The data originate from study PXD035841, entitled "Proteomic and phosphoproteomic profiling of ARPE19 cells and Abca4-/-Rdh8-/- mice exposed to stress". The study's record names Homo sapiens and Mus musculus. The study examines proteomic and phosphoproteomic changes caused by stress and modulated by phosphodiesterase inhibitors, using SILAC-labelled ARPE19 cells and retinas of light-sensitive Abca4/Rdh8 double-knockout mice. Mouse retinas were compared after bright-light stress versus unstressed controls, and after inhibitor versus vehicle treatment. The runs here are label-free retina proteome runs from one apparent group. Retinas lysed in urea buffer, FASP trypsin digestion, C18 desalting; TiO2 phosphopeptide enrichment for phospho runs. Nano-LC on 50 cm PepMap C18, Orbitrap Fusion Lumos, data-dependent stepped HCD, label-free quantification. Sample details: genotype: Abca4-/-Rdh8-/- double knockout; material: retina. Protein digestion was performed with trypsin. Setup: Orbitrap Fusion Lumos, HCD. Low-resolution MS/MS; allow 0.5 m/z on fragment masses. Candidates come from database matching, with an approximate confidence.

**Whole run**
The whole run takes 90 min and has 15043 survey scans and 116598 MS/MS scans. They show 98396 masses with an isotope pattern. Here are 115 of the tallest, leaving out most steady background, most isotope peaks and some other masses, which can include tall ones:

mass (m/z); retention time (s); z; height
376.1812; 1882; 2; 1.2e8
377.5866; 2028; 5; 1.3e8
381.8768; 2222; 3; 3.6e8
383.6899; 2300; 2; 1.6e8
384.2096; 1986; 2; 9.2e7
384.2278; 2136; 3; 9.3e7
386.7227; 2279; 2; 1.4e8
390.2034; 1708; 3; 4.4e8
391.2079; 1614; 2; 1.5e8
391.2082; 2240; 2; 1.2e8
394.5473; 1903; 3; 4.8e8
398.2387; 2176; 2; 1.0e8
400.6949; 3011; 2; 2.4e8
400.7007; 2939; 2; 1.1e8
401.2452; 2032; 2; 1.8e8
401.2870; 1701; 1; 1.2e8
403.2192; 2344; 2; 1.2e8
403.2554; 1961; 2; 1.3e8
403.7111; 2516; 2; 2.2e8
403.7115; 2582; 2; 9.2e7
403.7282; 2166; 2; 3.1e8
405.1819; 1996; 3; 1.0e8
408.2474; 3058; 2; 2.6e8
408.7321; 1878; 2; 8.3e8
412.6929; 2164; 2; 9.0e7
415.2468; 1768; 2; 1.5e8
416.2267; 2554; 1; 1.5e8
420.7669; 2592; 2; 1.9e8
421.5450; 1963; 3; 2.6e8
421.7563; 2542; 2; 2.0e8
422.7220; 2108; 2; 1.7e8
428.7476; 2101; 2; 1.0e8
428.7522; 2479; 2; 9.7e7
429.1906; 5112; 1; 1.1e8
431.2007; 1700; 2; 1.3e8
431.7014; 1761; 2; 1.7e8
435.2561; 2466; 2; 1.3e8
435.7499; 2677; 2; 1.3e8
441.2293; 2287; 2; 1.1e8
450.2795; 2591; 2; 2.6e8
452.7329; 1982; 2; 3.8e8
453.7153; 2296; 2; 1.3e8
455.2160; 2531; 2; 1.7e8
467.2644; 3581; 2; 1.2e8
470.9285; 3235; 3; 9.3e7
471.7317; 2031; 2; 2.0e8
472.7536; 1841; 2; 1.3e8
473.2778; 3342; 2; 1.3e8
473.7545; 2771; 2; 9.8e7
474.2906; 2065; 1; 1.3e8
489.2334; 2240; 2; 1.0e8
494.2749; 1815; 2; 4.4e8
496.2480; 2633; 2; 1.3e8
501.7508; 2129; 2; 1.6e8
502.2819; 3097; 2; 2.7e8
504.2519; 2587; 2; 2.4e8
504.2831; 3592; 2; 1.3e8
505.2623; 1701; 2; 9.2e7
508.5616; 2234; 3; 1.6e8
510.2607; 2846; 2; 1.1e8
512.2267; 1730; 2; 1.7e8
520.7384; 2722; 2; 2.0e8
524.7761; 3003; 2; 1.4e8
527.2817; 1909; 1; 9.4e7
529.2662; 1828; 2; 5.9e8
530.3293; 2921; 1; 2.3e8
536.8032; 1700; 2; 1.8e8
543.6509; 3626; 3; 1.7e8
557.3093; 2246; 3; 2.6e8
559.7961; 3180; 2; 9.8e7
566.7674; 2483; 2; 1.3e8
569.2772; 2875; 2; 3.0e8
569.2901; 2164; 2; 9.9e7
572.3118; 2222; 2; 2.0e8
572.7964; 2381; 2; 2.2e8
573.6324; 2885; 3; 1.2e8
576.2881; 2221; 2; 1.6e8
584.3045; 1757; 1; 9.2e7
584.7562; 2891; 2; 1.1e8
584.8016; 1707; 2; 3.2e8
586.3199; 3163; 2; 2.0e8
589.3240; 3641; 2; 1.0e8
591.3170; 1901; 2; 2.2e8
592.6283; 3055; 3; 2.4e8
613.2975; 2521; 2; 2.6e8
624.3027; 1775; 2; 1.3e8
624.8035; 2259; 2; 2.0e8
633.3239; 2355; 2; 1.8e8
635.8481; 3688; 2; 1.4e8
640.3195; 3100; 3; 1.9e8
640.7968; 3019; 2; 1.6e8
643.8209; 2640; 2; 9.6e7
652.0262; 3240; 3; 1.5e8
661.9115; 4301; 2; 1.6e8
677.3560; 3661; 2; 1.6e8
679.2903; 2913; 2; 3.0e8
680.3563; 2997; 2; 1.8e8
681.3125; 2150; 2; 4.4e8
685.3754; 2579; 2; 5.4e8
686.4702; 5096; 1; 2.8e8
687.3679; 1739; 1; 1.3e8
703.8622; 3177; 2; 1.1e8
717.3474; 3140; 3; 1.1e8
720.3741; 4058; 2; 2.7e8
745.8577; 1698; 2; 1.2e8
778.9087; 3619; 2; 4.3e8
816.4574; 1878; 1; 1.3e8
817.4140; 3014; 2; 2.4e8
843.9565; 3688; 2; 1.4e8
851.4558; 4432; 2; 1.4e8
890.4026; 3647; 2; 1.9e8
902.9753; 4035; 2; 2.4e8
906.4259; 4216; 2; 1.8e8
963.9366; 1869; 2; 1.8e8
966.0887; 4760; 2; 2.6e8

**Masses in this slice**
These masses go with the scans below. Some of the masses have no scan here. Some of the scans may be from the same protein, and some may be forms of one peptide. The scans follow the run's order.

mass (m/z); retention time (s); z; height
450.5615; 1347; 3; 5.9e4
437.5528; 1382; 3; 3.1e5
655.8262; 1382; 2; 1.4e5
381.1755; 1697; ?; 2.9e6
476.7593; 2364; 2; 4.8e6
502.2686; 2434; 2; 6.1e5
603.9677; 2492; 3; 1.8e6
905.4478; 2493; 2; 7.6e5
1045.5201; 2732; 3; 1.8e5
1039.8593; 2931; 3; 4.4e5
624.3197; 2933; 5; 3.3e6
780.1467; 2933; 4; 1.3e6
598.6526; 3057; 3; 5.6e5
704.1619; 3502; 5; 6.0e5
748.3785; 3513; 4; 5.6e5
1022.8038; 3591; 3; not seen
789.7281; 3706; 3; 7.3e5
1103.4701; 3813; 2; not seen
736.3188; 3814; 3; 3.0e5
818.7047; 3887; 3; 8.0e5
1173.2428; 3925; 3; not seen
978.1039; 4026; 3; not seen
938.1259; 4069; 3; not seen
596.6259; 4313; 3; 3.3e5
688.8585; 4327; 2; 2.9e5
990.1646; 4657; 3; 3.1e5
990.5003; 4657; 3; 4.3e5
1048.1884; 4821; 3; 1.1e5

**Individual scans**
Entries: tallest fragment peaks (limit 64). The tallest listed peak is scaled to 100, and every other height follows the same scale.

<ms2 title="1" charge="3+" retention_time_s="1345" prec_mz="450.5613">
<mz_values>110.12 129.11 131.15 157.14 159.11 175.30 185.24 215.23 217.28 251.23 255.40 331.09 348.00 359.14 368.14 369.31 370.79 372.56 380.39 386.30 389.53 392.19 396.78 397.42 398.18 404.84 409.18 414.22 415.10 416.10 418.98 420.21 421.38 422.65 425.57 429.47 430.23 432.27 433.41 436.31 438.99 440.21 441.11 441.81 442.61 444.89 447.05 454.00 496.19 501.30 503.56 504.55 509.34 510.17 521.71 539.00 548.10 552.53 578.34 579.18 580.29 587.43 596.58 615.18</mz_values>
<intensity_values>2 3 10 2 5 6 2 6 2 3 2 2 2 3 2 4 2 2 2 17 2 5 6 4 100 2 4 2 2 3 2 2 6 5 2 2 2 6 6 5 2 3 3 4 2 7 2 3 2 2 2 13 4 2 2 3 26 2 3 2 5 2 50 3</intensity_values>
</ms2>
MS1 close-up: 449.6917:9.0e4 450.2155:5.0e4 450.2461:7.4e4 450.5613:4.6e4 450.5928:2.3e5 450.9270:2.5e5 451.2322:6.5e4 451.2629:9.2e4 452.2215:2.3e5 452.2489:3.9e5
What each peak is: 175.30 (y1 +R); 386.30 (y4-H2O)
Candidate peptides: {"RHQSPEGGPAGTR": "99%"}
Protein: Ras-associating and dilute domain-containing protein (Radil, Q69Z89)

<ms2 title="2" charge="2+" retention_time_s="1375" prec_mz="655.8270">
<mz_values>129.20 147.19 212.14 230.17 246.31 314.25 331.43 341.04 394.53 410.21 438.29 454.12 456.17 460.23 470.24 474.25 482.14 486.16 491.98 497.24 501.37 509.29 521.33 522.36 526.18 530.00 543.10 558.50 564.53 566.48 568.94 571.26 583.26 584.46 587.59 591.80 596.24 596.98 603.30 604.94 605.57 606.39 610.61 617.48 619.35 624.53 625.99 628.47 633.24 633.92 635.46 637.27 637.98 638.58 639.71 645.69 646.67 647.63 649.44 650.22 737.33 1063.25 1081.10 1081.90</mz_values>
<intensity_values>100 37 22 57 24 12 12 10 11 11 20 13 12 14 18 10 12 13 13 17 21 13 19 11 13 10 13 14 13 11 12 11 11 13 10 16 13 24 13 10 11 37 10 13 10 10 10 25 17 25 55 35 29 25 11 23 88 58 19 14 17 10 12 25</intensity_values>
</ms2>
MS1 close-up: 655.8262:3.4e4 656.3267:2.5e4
What each peak is: 147.19 (y1 +K); 246.31 (y2 +V); 521.33 (y5 +STS); 737.33 (y7 +SE); 605.57 (y11++); 230.17 (b2 +TK); 460.23 (b4 +TE); 129.20 (y1-H2O); 212.14 (b2-H2O); 314.25 (b3-NH3); 331.43 (b3 or b6++); 646.67 (parent-H2O++)
Candidate peptides: {"TKTENSESTSVK": "99%"}
Protein: Thymocyte nuclear protein 1 (Thyn1, Q91YJ3)

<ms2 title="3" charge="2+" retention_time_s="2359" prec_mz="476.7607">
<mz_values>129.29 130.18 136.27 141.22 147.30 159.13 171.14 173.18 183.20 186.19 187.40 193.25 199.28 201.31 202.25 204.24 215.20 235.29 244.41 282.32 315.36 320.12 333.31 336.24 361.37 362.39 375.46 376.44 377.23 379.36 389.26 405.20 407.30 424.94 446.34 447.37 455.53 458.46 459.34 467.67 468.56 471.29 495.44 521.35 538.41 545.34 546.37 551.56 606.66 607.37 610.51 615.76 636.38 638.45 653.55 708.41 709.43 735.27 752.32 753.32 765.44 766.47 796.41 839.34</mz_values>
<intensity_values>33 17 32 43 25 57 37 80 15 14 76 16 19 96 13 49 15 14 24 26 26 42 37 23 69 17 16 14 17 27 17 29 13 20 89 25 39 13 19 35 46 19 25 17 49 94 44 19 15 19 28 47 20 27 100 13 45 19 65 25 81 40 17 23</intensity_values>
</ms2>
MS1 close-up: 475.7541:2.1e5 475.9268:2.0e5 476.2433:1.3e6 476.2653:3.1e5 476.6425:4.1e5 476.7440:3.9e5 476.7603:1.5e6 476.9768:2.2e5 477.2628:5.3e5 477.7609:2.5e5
What each peak is: 147.30 (y1 +K); 244.41 (y2 +P); 766.47 (y7); 709.43 (b7); 159.13 (a2); 315.36 (y3 or b3); 638.45 (y6 or b6); 467.67 (parent-H2O++)
Candidate peptides: {"EGKPPEAPK": "55%"}
Protein: Methionine--tRNA ligase, cytoplasmic (MARS1, P56192, Homo sapiens), if the peptide is right

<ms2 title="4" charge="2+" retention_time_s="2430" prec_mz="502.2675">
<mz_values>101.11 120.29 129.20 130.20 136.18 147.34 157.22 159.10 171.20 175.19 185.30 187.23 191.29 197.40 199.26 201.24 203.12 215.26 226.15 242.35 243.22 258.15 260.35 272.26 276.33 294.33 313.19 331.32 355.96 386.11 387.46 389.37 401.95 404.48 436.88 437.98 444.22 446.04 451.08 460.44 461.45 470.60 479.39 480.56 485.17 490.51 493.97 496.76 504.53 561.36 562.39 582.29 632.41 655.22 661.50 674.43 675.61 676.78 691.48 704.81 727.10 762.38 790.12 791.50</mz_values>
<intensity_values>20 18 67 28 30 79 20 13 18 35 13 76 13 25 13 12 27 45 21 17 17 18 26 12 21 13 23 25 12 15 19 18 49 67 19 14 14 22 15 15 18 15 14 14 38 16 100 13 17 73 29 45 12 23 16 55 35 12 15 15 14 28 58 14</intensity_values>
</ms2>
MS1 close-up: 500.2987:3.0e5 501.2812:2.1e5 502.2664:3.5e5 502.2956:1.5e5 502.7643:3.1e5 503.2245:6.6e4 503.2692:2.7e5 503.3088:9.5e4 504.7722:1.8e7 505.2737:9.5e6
What each peak is: none
Candidate peptides: not identified

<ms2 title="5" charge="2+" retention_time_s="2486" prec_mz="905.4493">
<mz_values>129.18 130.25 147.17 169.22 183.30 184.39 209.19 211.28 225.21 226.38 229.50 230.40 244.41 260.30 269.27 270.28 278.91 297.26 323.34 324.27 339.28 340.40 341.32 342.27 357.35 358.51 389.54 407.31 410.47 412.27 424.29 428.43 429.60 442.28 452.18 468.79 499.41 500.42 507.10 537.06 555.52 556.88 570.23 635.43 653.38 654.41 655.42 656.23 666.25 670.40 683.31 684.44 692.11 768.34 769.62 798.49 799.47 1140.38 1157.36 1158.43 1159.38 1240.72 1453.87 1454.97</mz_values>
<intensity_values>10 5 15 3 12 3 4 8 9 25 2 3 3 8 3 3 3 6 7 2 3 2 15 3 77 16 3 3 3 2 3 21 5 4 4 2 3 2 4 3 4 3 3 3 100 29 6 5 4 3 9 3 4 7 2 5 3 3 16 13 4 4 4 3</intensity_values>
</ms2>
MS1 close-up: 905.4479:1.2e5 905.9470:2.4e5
What each peak is: 147.17 (y1 +K); 260.30 (y2 +L); 357.35 (y3 +P); 428.43 (y4 +A); 499.41 (y5 +A); 653.38 (y7 +PG); 442.28 (y9++ +DD); 1240.72 (y12 +LDE); 226.38 (b2 +KP); 341.32 (b3 +D); 570.23 (b5 +QT); 683.31 (b6 +L); 798.49 (b7 +D); 1157.36 (b10 +EDD); 1453.87 (b14); 129.18 (y1-H2O); 339.28 (y3-H2O); 410.47 (y4-H2O); 635.43 (y7-H2O); 209.19 (b2-NH3); 323.34 (b3-H2O); 452.18 (b4-NH3); 358.51 (y3 isotope); 429.60 (y4 isotope); 654.41 (y7 isotope); 684.44 (b6 isotope); 799.47 (b7 isotope); 1158.43 (b10 isotope); 1454.97 (b14 isotope)
Candidate peptides: {"KPDQTLDEDDPGAAPLK": "99%"}
Protein: Basigin (Bsg, P18572)

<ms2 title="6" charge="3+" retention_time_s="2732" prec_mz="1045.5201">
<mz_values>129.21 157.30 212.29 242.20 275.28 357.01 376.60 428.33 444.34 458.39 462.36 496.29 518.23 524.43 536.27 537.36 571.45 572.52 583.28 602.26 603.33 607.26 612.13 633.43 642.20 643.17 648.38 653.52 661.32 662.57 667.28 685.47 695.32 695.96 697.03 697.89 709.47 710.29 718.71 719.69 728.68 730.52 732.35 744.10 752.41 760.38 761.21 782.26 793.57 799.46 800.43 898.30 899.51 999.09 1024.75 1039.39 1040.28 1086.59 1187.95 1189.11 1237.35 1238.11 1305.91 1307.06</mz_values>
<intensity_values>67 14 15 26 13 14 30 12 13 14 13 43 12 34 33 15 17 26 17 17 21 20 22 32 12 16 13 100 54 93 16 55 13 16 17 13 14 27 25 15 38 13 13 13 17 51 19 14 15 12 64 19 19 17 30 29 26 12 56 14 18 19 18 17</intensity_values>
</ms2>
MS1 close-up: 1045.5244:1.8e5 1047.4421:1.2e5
What each peak is: 275.28 (y2 +QK); 536.27 (y4 +C[Carbamidomethyl]T); 607.26 (y5 +A); 898.30 (y8 +PGH); 1187.95 (y21++); 1237.35 (y22++ +V); 1305.91 (y23++ +H); 524.43 (b5); 661.32 (b6 +H); 760.38 (b7 +V); 462.36 (b8++ +Y); 583.28 (b10++ +LE); 662.57 (b12++ +GT); 129.21 (y1-H2O); 518.23 (y4-H2O); 496.29 (a5); 1039.39 (parent-H2O+++); 537.36 (y4 isotope); 761.21 (b7 isotope)
Candidate peptides: {"ALSDHHVYLEGTLLKPNM[Oxidation]VTPGHAC[Carbamidomethyl]TQK with an M+1 precursor": "45%", "ALSDHHVYLEGTLLKPN[Deamidated]M[Oxidation]VTPGHAC[Carbamidomethyl]TQK": "30%"}
Either deamidation, or the instrument picked a heavier isotope.
Protein: Fructose-bisphosphate aldolase A (Aldoa, P05064), if the peptide is right

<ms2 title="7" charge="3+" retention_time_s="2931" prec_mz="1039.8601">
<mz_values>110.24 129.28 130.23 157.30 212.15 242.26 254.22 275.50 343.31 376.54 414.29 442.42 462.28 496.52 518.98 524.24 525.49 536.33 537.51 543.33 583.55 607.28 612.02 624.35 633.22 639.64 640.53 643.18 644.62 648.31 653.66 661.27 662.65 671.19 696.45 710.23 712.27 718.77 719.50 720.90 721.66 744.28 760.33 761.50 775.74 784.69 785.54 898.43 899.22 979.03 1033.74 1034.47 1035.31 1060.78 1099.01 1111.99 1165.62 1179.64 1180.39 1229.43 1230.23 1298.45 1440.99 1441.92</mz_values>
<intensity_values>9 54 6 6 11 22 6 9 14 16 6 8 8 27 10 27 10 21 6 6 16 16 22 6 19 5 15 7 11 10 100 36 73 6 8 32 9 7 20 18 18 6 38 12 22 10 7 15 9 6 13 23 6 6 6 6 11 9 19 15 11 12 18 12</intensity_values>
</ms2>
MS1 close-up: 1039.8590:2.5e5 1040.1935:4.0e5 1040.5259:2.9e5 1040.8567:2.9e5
What each peak is: 536.33 (y4); 607.28 (y5 +A); 744.28 (y6 +H); 898.43 (y8 +PG); 720.90 (y13++); 784.69 (y14++ +K); 1179.64 (y21++); 524.24 (b5); 661.27 (b6 +H); 760.33 (b7 +V); 462.28 (b8++ +Y); 518.98 (b9++ +L); 1165.62 (b10 +E); 583.55 (b10++); 612.02 (b11++ +G); 662.65 (b12++ +T); 718.77 (b13++ +L); 254.22 (b3-H2O); 775.74 (b14++ or y14-H2O++); 1229.43 (y22++ or y11); 537.51 (y4 isotope); 761.50 (b7 isotope)
Candidate peptides: {"ALSDHHVYLEGTLLKPNMVTPGHAC[Carbamidomethyl]TQK": "99%"}
Protein: Fructose-bisphosphate aldolase A (Aldoa, P05064)

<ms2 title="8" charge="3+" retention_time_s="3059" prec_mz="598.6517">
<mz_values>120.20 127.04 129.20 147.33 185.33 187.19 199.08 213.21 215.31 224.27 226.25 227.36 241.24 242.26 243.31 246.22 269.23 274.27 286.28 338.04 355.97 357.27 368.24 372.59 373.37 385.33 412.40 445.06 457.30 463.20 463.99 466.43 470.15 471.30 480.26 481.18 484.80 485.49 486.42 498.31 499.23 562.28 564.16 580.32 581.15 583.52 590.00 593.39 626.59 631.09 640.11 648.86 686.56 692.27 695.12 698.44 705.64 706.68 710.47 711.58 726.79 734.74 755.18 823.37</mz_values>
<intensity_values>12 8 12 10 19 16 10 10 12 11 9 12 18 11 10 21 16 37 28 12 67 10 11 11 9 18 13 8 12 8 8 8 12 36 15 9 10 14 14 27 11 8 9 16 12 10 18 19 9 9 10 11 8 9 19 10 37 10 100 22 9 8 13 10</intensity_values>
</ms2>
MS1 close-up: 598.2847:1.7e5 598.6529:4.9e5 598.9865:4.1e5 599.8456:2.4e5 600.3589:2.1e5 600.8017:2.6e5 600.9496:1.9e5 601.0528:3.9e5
What each peak is: 147.33 (y1 +K); 710.47 (y6); 355.97 (y6++); 823.37 (y7 +L); 463.20 (y8++ +T); 755.18 (y13++); 286.28 (b3 +GGK[Carbamyl]); 626.59 (b6 +VLQ); 129.20 (y1-H2O); 269.23 (b3-NH3); 368.24 (b4-NH3 or y3-NH3); 385.33 (y3 or b4); 498.31 (y4 or b5); 648.86 (y11++ or b12++); 705.64 (y12++ or b13++); 711.58 (y6 isotope)
Candidate peptides: {"GGK[Carbamyl]VLQEDTLPDLHTK": "80%", "[Carbamyl]-GGKVLQEDTLPDLHTK": "5%"}
The fragments leave the site open.
Protein: Basigin (Bsg, P18572)

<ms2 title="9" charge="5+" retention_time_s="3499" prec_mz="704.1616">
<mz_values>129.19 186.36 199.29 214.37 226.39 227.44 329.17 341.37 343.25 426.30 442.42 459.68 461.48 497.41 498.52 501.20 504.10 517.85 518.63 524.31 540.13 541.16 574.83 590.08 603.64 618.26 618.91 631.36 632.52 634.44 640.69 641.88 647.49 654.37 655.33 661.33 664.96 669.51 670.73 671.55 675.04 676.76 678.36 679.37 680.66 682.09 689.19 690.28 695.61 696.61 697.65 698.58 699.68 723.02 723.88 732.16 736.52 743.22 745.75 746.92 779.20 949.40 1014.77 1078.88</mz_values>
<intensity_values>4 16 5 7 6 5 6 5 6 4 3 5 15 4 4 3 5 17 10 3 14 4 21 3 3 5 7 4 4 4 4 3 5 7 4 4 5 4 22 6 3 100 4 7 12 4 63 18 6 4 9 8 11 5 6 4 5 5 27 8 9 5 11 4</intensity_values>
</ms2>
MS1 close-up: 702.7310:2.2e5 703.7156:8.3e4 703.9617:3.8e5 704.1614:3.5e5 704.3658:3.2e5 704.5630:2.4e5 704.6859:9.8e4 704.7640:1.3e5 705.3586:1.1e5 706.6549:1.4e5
What each peak is: 341.37 (y3 +PPK); 497.41 (y4 +R); 634.44 (y5 +H); 540.13 (y9++); 676.76 (y17+++); 654.37 (b6); 461.48 (b9++ +PVA); 517.85 (b10++ +L); 574.83 (b11++ +L); 689.19 (b13++ +ND); 745.75 (b14++ +I); 655.33 (b6 isotope)
Candidate peptides: {"KPGYHAPVALLNDIPQSTEQYDPFAEHRPPK with an M+1 precursor": "30%", "KPGYHAPVALLNDIPQSTEQ[Deamidated]YDPFAEHRPPK": "5%"}
Protein: Splicing factor 3B subunit 1 (Sf3b1, Q99NB9), if the peptide is right

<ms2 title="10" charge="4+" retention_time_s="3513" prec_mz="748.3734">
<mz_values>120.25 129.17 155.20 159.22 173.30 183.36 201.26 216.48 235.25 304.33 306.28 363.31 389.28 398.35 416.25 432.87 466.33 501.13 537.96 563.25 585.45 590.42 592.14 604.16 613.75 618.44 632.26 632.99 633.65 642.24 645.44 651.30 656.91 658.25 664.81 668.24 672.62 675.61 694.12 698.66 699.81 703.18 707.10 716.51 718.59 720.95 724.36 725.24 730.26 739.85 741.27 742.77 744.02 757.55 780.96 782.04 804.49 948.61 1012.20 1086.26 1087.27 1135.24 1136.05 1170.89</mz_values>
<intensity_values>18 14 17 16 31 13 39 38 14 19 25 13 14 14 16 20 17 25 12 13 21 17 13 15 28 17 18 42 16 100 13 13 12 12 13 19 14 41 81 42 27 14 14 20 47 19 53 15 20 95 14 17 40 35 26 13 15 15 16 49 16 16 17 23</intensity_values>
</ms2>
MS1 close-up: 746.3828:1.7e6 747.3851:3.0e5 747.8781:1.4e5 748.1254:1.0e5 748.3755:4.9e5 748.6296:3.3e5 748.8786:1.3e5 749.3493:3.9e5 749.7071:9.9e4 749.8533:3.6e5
What each peak is: none
Candidate peptides: unassigned

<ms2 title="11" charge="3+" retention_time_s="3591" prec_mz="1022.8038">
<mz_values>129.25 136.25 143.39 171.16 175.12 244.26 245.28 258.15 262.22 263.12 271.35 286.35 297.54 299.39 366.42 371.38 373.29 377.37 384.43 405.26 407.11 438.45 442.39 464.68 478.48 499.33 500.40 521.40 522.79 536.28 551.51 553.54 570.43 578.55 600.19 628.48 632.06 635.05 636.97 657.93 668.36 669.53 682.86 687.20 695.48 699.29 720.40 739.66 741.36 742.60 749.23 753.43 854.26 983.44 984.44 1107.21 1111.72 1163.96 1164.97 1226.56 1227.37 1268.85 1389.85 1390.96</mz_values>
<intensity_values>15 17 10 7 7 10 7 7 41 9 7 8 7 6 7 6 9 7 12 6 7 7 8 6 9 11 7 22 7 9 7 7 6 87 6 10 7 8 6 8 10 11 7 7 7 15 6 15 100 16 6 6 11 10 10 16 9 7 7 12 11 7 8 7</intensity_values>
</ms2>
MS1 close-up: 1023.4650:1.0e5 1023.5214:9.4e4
What each peak is: 175.12 (y1 +R); 262.22 (y2 +S); 377.37 (y3 +D); 521.40 (y5 +GS); 578.55 (y6 +G); 741.36 (y7 +Y); 371.38 (y7++); 854.26 (y8 +I); 983.44 (y9 +E); 1226.56 (y11 +DQ); 695.48 (y12++ +Y); 271.35 (b3 +KAA); 384.43 (b4 +L); 499.33 (b5 +D); 628.48 (b6 +E); 699.29 (b7 +A); 1268.85 (b13); 635.05 (b13++); 244.26 (y2-H2O); 366.42 (b4-H2O); 669.53 (b14-H2O++); 1111.72 (y10 or y21-NH3++); 1389.85 (y12 or y26-NH3++); 1227.37 (y11 isotope)
Candidate peptides: {"KAALDEAQGVGLDSTGYYDQEIYGGSDSR with an M+1 precursor": "80%", "KAALDEAQ[Deamidated]GVGLDSTGYYDQEIYGGSDSR": "10%"}
Protein: Splicing factor 3B subunit 1 (Sf3b1, Q99NB9)

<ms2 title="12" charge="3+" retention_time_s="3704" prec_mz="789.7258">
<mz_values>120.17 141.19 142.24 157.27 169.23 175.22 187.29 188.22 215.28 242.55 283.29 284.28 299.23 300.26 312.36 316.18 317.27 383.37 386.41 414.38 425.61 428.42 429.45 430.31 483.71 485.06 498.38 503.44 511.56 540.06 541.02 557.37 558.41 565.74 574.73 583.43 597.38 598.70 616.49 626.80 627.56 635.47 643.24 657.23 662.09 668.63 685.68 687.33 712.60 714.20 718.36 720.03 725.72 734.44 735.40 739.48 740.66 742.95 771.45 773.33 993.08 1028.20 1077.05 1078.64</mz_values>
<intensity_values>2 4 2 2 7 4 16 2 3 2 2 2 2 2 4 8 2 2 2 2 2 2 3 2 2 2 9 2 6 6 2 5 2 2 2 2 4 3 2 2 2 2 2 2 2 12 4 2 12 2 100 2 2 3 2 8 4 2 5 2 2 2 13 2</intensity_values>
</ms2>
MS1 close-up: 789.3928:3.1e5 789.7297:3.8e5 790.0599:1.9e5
What each peak is: 175.22 (y1 +R); 498.38 (y3 +WH); 597.38 (y4 +V); 668.63 (y5 +A); 739.48 (y6 +A); 511.56 (y9++ +PGQ); 1078.64 (y10 +G); 540.06 (y10++); 734.44 (y14++); 1077.05 (y20++); 718.36 (y20+++); 215.28 (b2 +DV); 771.45 (b7); 712.60 (y20-H2O+++); 187.29 (a2); 284.28 (a3); 120.17 (imm F); 740.66 (y6 isotope)
Candidate peptides: {"DVPAFLQQ[Deamidated]SQSSGPGQAAVWHR": "35%", "DVPAFLQQSQSSGPGQAAVWHR with an M+1 precursor": "35%", "DVPAFLQQSQ[Deamidated]SSGPGQAAVWHR": "15%", "DVPAFLQ[Deamidated]QSQSSGPGQAAVWHR": "10%"}
Protein: 26S proteasome non-ATPase regulatory subunit 13 (Psmd13, Q9WVJ2)

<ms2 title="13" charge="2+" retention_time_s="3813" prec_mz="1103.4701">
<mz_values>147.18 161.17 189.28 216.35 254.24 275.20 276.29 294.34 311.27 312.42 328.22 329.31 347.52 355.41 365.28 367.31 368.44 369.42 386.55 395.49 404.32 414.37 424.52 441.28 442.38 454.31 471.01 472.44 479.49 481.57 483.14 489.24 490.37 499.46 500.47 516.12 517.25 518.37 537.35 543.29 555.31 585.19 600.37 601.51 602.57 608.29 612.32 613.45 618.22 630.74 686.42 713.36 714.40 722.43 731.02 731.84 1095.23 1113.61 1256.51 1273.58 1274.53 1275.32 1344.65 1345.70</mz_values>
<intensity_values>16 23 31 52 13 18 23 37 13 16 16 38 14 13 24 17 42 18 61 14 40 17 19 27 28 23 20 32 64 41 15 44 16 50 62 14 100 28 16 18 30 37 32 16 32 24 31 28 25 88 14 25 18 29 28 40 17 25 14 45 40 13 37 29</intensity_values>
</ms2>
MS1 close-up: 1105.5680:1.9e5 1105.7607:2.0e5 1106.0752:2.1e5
What each peak is: 147.18 (y1 +K); 294.34 (y2 +F); 365.28 (y3 +A); 479.49 (y4 +N); 608.29 (y5 +E); 722.43 (y6 +N); 1113.61 (y10); 1273.58 (y11 +C[Carbamidomethyl]); 1344.65 (y12 +A); 189.28 (b2 +GM); 276.29 (b3 +S); 404.32 (b4 +Q); 517.25 (b5 +L); 499.46 (b5-H2O); 500.47 (b5-NH3); 612.32 (b6-H2O); 713.36 (b7-H2O); 161.17 (a2); 518.37 (b5 isotope); 1274.53 (y11 isotope); 1345.70 (y12 isotope)
Candidate peptides: {"GMSQLITMAC[Carbamidomethyl]GSC[Carbamidomethyl]SNENAFK": "99%"}
Protein: 4-aminobutyrate aminotransferase, mitochondrial (Abat, P61922)

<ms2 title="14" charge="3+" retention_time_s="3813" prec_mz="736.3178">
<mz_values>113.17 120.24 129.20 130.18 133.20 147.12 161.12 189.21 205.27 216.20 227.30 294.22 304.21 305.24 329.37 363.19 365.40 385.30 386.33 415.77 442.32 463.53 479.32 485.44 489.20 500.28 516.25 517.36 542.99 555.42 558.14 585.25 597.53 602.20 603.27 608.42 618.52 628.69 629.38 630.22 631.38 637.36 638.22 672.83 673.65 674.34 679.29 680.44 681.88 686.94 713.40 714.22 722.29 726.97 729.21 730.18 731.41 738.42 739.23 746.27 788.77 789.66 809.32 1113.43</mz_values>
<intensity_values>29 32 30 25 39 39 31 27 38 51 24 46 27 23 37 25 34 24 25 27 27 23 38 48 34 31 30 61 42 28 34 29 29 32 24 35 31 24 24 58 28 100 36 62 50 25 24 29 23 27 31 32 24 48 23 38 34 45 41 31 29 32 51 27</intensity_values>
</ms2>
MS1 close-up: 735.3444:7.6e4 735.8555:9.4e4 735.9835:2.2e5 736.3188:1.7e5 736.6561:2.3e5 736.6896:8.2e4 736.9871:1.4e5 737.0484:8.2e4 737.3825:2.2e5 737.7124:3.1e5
What each peak is: 147.12 (y1 +K); 294.22 (y2 +F); 365.40 (y3 +A); 479.32 (y4 +N); 608.42 (y5 +E); 722.29 (y6 +N); 809.32 (y7 +S); 485.44 (y8++ +C[Carbamidomethyl]); 1113.43 (y10 +GS); 637.36 (y11++ +C[Carbamidomethyl]); 672.83 (y12++ +A); 738.42 (y13++ +M); 788.77 (y14++ +T); 189.21 (b2 +GM); 517.36 (b5 +SQL); 630.22 (b6 +I); 129.20 (y1-H2O); 386.33 (b4-H2O); 161.12 (a2); 730.18 (parent-H2O+++); 120.24 (imm F); 631.38 (b6 isotope)
Candidate peptides: {"GMSQLITMAC[Carbamidomethyl]GSC[Carbamidomethyl]SNENAFK with an M+1 precursor": "90%"}
Protein: 4-aminobutyrate aminotransferase, mitochondrial (Abat, P61922)

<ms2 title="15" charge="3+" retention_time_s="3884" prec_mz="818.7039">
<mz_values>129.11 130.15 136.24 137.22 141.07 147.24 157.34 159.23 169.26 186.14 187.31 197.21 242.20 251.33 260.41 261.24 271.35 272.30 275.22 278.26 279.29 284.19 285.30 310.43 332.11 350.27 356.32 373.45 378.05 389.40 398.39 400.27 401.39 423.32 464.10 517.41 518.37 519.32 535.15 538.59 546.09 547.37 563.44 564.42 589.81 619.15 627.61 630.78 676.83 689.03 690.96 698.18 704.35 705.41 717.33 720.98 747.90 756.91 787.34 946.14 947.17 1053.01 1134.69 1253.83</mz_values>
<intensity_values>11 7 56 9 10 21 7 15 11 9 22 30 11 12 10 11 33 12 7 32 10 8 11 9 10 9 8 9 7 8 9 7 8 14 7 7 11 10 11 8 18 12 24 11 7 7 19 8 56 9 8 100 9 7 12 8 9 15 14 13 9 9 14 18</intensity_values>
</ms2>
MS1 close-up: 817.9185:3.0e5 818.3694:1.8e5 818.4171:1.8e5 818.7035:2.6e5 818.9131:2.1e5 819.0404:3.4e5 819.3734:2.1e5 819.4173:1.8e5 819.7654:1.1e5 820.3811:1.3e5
What each peak is: 147.24 (y1 +K); 260.41 (y2 +L); 423.32 (y3 +Y); 538.59 (y4 +D); 946.14 (y15++); 187.31 (b2 +GE); 350.27 (b3 +Y); 464.10 (b4 +N); 563.44 (b5 +V); 169.26 (b2-H2O); 159.23 (a2); 136.24 (imm Y); 564.42 (b5 isotope)
Candidate peptides: {"GEYNVYSTFQSHEPEFDYLK with an M+1 precursor": "70%"}
Protein: Serine/threonine-protein phosphatase 2A 55 kDa regulatory subunit B alpha isoform (Ppp2r2a, Q6P1F6) (or a close relative), if the peptide is right

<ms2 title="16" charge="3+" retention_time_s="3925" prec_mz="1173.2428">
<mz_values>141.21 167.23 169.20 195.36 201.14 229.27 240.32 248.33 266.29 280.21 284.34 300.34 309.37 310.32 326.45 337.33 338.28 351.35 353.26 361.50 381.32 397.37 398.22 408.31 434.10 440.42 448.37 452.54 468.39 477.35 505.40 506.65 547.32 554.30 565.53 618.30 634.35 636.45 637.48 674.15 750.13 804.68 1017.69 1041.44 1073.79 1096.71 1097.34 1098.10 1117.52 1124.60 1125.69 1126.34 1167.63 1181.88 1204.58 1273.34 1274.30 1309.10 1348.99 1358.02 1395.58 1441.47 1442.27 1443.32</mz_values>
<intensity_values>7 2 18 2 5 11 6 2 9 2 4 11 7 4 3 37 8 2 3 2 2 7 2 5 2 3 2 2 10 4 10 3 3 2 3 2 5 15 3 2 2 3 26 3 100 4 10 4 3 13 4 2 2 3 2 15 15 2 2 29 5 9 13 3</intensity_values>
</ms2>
What each peak is: 248.33 (y2 +TK); 634.35 (y6); 1124.60 (y21++); 1273.34 (y24++ +PSL); 1441.47 (y28++); 1097.34 (y33+++); 229.27 (b2 +DL); 300.34 (b3 +A); 397.37 (b4 +P); 468.39 (b5 +A); 565.53 (b6 +P); 636.45 (b7 +A); 804.68 (b9 +PA); 1442.27 (b29++); 440.42 (a5); 398.22 (b4 isotope); 637.48 (b7 isotope)
Candidate peptides: {"DLAPAPAPAPAPSLPGNLGDGTLSC[Carbamidomethyl]RPEC[Carbamidomethyl]SGELTK with an M+1 precursor": "30%", "DLAPAPAPAPAPSLPGN[Deamidated]LGDGTLSC[Carbamidomethyl]RPEC[Carbamidomethyl]SGELTK": "10%"}
Protein: Microtubule-associated protein 1A (Map1a, Q9QYR6), if the peptide is right

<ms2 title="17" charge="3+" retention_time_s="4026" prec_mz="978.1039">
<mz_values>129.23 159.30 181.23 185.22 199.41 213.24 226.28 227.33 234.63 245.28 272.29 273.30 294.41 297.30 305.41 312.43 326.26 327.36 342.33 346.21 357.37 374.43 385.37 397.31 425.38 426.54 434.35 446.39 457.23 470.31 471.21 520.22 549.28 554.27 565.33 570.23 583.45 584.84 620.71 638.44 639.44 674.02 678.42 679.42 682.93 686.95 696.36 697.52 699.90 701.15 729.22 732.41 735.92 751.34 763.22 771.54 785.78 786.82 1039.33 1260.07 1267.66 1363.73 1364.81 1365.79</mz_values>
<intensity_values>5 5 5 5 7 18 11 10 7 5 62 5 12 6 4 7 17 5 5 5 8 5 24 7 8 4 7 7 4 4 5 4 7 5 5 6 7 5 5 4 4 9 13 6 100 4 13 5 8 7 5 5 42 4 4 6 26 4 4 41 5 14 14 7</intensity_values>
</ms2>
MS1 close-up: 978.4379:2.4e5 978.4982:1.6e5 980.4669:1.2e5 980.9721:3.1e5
What each peak is: 305.41 (y3 +ASK); 434.35 (y4 +E); 549.28 (y5 +D); 696.36 (y6 +F); 1267.66 (y11); 1364.81 (y12 +P); 682.93 (y12++); 732.41 (y13++ +V); 297.30 (b3 +APK); 638.44 (b6 +PED); 751.34 (b7 +I); 129.23 (y1-H2O); 697.52 (y6 isotope); 1365.79 (y12 isotope)
Candidate peptides: {"APKPEDIDEEDDDVPDLVEN[Deamidated]FDEASK": "95%"}
Protein: Transcription factor BTF3 homolog 4 (Btf3l4, Q9CQH7)

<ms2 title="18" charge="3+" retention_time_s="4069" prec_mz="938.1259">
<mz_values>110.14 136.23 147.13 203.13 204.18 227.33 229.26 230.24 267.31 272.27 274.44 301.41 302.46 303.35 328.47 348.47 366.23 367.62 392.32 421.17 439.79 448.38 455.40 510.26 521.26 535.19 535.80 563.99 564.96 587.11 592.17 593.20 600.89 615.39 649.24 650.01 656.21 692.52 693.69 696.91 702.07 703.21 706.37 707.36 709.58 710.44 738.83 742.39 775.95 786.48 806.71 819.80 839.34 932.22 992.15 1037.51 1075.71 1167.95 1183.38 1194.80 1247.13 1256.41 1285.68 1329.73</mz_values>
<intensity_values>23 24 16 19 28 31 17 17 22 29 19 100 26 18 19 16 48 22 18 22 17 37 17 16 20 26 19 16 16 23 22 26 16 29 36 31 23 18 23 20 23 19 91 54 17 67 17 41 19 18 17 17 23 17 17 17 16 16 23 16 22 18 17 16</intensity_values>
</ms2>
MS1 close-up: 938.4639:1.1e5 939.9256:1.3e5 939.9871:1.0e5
What each peak is: 147.13 (y1 +K); 204.18 (y2 +G); 301.41 (y3 +P); 448.38 (y4 +F); 710.44 (y6 +FD); 839.34 (y7 +E); 1037.51 (y9 +VV); 600.89 (y10++ +Y); 1329.73 (y11 +E); 229.26 (b2 +VE); 366.23 (b3 +H); 593.20 (b5 +IN); 706.37 (b6 +L); 649.24 (b11++); 1256.41 (b21++); 1247.13 (b21-H2O++); 932.22 (parent-H2O+++); 110.14 (imm H); 136.23 (imm Y); 707.36 (b6 isotope)
Candidate peptides: {"VEHINLHPELDGQEYVVEFDFPGK with an M+1 precursor": "45%", "VEHINLHPELDGQ[Deamidated]EYVVEFDFPGK": "35%", "VEHIN[Deamidated]LHPELDGQEYVVEFDFPGK": "10%"}
Protein: DNA topoisomerase 1 (Top1, Q04750)

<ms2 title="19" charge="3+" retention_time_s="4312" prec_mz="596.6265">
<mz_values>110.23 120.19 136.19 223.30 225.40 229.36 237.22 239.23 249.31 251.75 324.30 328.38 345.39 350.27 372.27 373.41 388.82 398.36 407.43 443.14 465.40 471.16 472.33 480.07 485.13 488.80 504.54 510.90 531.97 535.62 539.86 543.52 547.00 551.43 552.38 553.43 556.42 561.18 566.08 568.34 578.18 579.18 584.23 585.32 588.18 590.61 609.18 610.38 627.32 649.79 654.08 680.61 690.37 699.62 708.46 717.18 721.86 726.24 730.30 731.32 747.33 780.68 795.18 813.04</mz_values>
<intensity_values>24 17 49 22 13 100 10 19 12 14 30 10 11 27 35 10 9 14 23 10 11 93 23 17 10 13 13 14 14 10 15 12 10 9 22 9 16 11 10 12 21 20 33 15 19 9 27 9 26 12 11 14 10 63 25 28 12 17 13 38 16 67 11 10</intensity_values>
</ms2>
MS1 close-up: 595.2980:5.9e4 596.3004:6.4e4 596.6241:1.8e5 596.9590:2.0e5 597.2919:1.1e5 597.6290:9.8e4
What each peak is: 561.18 (y5); 690.37 (y6 +E); 708.46 (b12++ or y12++)
Candidate peptides: {"EQDVVQGWRETSPTR": "60%"}
Protein: Microtubule-associated protein 1A (Map1a, Q9QYR6), if the peptide is right

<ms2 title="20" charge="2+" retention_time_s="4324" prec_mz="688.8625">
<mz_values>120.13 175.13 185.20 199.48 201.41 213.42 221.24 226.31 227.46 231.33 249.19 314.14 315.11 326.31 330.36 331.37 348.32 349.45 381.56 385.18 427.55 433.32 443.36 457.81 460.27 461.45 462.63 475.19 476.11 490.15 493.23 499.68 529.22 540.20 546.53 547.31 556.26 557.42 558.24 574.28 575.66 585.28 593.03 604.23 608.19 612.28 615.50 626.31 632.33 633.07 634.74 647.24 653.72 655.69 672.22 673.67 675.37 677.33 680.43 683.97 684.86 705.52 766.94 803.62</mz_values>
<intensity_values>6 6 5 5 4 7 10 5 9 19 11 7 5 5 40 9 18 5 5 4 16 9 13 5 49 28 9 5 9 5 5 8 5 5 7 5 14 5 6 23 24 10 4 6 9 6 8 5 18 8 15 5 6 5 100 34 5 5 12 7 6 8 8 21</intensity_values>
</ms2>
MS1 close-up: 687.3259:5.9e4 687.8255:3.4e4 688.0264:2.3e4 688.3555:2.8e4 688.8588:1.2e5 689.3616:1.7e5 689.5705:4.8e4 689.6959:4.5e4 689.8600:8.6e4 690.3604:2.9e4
What each peak is: 175.13 (y1 +R); 460.27 (y4 +GPM); 672.22 (y6 +PN[Deamidated]); 803.62 (y7 +M); 615.50 (y11++); 249.19 (b2 +FT); 348.32 (b3 +V); 574.28 (b5 +LL); 705.52 (b6 +M); 558.24 (y5-NH3); 231.33 (b2-H2O); 330.36 (b3-H2O); 221.24 (a2); 433.32 (a4); 546.53 (a5); 443.36 (b4-H2O or y4-NH3)
Candidate peptides: {"FTVLLMPN[Deamidated]GPMR": "90%"}
Protein: Proliferation-associated protein 2G4 (Pa2g4, P50580)

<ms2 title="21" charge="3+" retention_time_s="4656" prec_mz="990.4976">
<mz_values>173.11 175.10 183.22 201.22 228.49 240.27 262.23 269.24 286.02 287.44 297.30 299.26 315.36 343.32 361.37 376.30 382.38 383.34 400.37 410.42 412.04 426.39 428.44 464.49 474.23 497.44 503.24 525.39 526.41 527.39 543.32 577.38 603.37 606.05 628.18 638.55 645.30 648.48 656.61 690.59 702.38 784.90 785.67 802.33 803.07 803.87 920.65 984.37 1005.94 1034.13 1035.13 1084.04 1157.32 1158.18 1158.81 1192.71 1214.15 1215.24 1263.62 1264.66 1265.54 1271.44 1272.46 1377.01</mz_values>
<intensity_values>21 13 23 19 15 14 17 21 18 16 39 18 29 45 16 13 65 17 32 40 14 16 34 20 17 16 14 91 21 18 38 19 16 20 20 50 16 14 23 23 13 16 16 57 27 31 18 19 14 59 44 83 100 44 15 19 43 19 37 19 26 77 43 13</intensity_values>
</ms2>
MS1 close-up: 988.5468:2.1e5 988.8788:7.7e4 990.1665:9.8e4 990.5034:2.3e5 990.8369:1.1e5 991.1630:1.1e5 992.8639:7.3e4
What each peak is: 175.10 (y1 +R); 262.23 (y2 +S); 361.37 (y3 +V); 474.23 (y4 +L); 648.48 (y6 +SS); 802.33 (y8 +PG); 1192.71 (y11 +FNE); 1263.62 (y12 +A); 1377.01 (y13 +I); 920.65 (y18++); 1005.94 (y20++ +GI); 1034.13 (y21++ +G); 1157.32 (y23++ +FV); 1271.44 (y25++ +DL); 201.22 (b2 +EA); 315.36 (b4 +GG); 428.44 (b5 +I); 543.32 (b6 +D); 656.61 (b7 +L); 183.22 (b2-H2O); 240.27 (b3-H2O); 297.30 (b4-H2O); 410.42 (b5-H2O); 525.39 (b6-H2O); 638.55 (b7-H2O); 173.11 (a2); 1158.81 (a13); 1084.04 (y22++ or b22++); 984.37 (parent-H2O+++); 526.41 (b6-H2O isotope); 1264.66 (y12 isotope)
Candidate peptides: {"EAGGIDLFVGGIGPDGHIAFNEPGSSLVSR with an M+1 precursor": "55%"}
Protein: Glucosamine-6-phosphate deaminase 2 (Gnpda2, Q9CRC9), if the peptide is right

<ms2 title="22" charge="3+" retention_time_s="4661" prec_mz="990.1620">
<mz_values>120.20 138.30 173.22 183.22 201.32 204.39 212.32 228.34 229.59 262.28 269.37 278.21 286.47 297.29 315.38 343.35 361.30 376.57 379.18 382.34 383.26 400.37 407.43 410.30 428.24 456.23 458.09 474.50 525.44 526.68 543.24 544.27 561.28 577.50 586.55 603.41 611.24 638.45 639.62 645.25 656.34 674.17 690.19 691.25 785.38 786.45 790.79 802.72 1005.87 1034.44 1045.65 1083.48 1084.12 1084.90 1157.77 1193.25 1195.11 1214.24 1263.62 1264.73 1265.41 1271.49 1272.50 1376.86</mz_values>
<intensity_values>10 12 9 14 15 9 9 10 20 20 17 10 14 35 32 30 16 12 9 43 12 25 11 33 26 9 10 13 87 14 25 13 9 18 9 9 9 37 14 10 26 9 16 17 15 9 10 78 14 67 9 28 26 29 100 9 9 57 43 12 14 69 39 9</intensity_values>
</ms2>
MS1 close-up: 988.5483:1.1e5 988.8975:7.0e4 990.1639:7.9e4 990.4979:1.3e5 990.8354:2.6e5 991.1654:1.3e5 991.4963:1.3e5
What each peak is: 262.28 (y2 +SR); 361.30 (y3 +V); 561.28 (y5 +SL); 1045.65 (y10); 1263.62 (y12 +AF); 1376.86 (y13 +I); 1005.87 (y20++); 1034.44 (y21++ +G); 1271.49 (y25++); 428.24 (b5); 543.24 (b6 +D); 656.34 (b7 +L); 410.30 (b5-H2O); 173.22 (a2); 785.38 (b8-H2O or y8-NH3); 120.20 (imm F); 1264.73 (y12 isotope)
Candidate peptides: {"EAGGIDLFVGGIGPDGHIAFNEPGSSLVSR": "99%"}
Protein: Glucosamine-6-phosphate deaminase 2 (Gnpda2, Q9CRC9)

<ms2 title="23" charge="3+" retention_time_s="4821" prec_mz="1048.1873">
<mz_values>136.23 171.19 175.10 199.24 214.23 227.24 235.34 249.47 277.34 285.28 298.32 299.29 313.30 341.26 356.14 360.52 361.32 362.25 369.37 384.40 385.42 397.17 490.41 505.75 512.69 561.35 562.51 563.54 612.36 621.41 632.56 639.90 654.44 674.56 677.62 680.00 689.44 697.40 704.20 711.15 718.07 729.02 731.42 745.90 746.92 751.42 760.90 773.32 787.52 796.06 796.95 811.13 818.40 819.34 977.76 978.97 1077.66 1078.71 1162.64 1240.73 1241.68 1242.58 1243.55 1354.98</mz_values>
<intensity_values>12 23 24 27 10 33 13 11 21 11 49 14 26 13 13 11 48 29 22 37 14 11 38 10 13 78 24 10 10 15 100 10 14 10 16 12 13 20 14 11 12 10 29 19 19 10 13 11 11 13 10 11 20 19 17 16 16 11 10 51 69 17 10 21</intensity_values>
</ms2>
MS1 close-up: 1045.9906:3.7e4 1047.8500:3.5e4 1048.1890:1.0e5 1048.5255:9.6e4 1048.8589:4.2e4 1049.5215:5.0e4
What each peak is: 175.10 (y1 +R); 361.32 (y2 +W); 490.41 (y3 +E); 561.35 (y4 +A); 632.56 (y5 +A); 731.42 (y6 +V); 818.40 (y7 +S); 1077.66 (y9 +VC[Carbamidomethyl]); 1240.73 (y10 +Y); 677.62 (y11++ +I); 199.24 (b2 +VV); 313.30 (b3 +N); 384.40 (b4 +A); 977.76 (b9); 171.19 (a2); 285.28 (a3); 1162.64 (b11 or b21++); 136.23 (imm Y); 562.51 (y4 isotope); 1078.71 (y9 isotope)
Candidate peptides: {"VVNAPIFHVNADDPEAVIYVC[Carbamidomethyl]SVAAEWR with an M+1 precursor": "45%", "VVNAPIFHVN[Deamidated]ADDPEAVIYVC[Carbamidomethyl]SVAAEWR": "30%"}
Protein: 2-oxoglutarate dehydrogenase-like, mitochondrial (Ogdhl, B2RXT3), if the peptide is right

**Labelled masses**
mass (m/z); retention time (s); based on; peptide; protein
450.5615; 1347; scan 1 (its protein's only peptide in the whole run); RHQSPEGGPAGTR; Radil (rests on one peptide)
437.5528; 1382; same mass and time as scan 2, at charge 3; TKTENSESTSVK; Thyn1
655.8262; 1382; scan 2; TKTENSESTSVK; Thyn1
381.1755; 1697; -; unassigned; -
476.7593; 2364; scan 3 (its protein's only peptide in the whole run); EGKPPEAPK (uncertain); MARS1, if the peptide is right (rests on one peptide)
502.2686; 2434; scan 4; unassigned; -
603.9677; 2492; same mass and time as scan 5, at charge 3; KPDQTLDEDDPGAAPLK; Bsg
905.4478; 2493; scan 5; KPDQTLDEDDPGAAPLK; Bsg
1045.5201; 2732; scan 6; ALSDHHVYLEGTLLKPNM[Oxidation]VTPGHAC[Carbamidomethyl]TQK with an M+1 precursor (only a guess); Aldoa, if the peptide is right
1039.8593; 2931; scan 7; ALSDHHVYLEGTLLKPNMVTPGHAC[Carbamidomethyl]TQK; Aldoa
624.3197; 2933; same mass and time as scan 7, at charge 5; ALSDHHVYLEGTLLKPNMVTPGHAC[Carbamidomethyl]TQK; Aldoa
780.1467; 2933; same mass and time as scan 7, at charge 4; ALSDHHVYLEGTLLKPNMVTPGHAC[Carbamidomethyl]TQK; Aldoa
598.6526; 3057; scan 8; GGK[Carbamyl]VLQEDTLPDLHTK (site uncertain); Bsg
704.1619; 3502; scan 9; KPGYHAPVALLNDIPQSTEQYDPFAEHRPPK with an M+1 precursor (only a guess); Sf3b1, if the peptide is right
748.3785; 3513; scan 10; unassigned; -
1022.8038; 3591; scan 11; KAALDEAQGVGLDSTGYYDQEIYGGSDSR with an M+1 precursor (modification uncertain); Sf3b1
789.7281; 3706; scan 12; DVPAFLQQ[Deamidated]SQSSGPGQAAVWHR (modification uncertain); Psmd13
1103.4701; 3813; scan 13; GMSQLITMAC[Carbamidomethyl]GSC[Carbamidomethyl]SNENAFK; Abat
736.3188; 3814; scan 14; GMSQLITMAC[Carbamidomethyl]GSC[Carbamidomethyl]SNENAFK with an M+1 precursor; Abat
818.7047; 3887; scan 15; GEYNVYSTFQSHEPEFDYLK with an M+1 precursor (uncertain); Ppp2r2a (or a close relative), if the peptide is right
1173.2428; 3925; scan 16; DLAPAPAPAPAPSLPGNLGDGTLSC[Carbamidomethyl]RPEC[Carbamidomethyl]SGELTK with an M+1 precursor (only a guess); Map1a, if the peptide is right
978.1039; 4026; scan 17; APKPEDIDEEDDDVPDLVEN[Deamidated]FDEASK; Btf3l4
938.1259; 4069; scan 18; VEHINLHPELDGQEYVVEFDFPGK with an M+1 precursor (modification uncertain); Top1
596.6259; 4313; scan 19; EQDVVQGWRETSPTR (uncertain); Map1a, if the peptide is right
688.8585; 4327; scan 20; FTVLLMPN[Deamidated]GPMR; Pa2g4
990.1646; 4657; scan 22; EAGGIDLFVGGIGPDGHIAFNEPGSSLVSR; Gnpda2
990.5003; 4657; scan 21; EAGGIDLFVGGIGPDGHIAFNEPGSSLVSR with an M+1 precursor (uncertain); Gnpda2, if the peptide is right
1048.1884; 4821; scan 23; VVNAPIFHVNADDPEAVIYVC[Carbamidomethyl]SVAAEWR with an M+1 precursor (only a guess); Ogdhl, if the peptide is right

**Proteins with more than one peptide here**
- Scans 5 and 8: 2 peptides of Basigin (Bsg, P18572). These scans cover residues 174-189 and 354-370 of its 389 residues.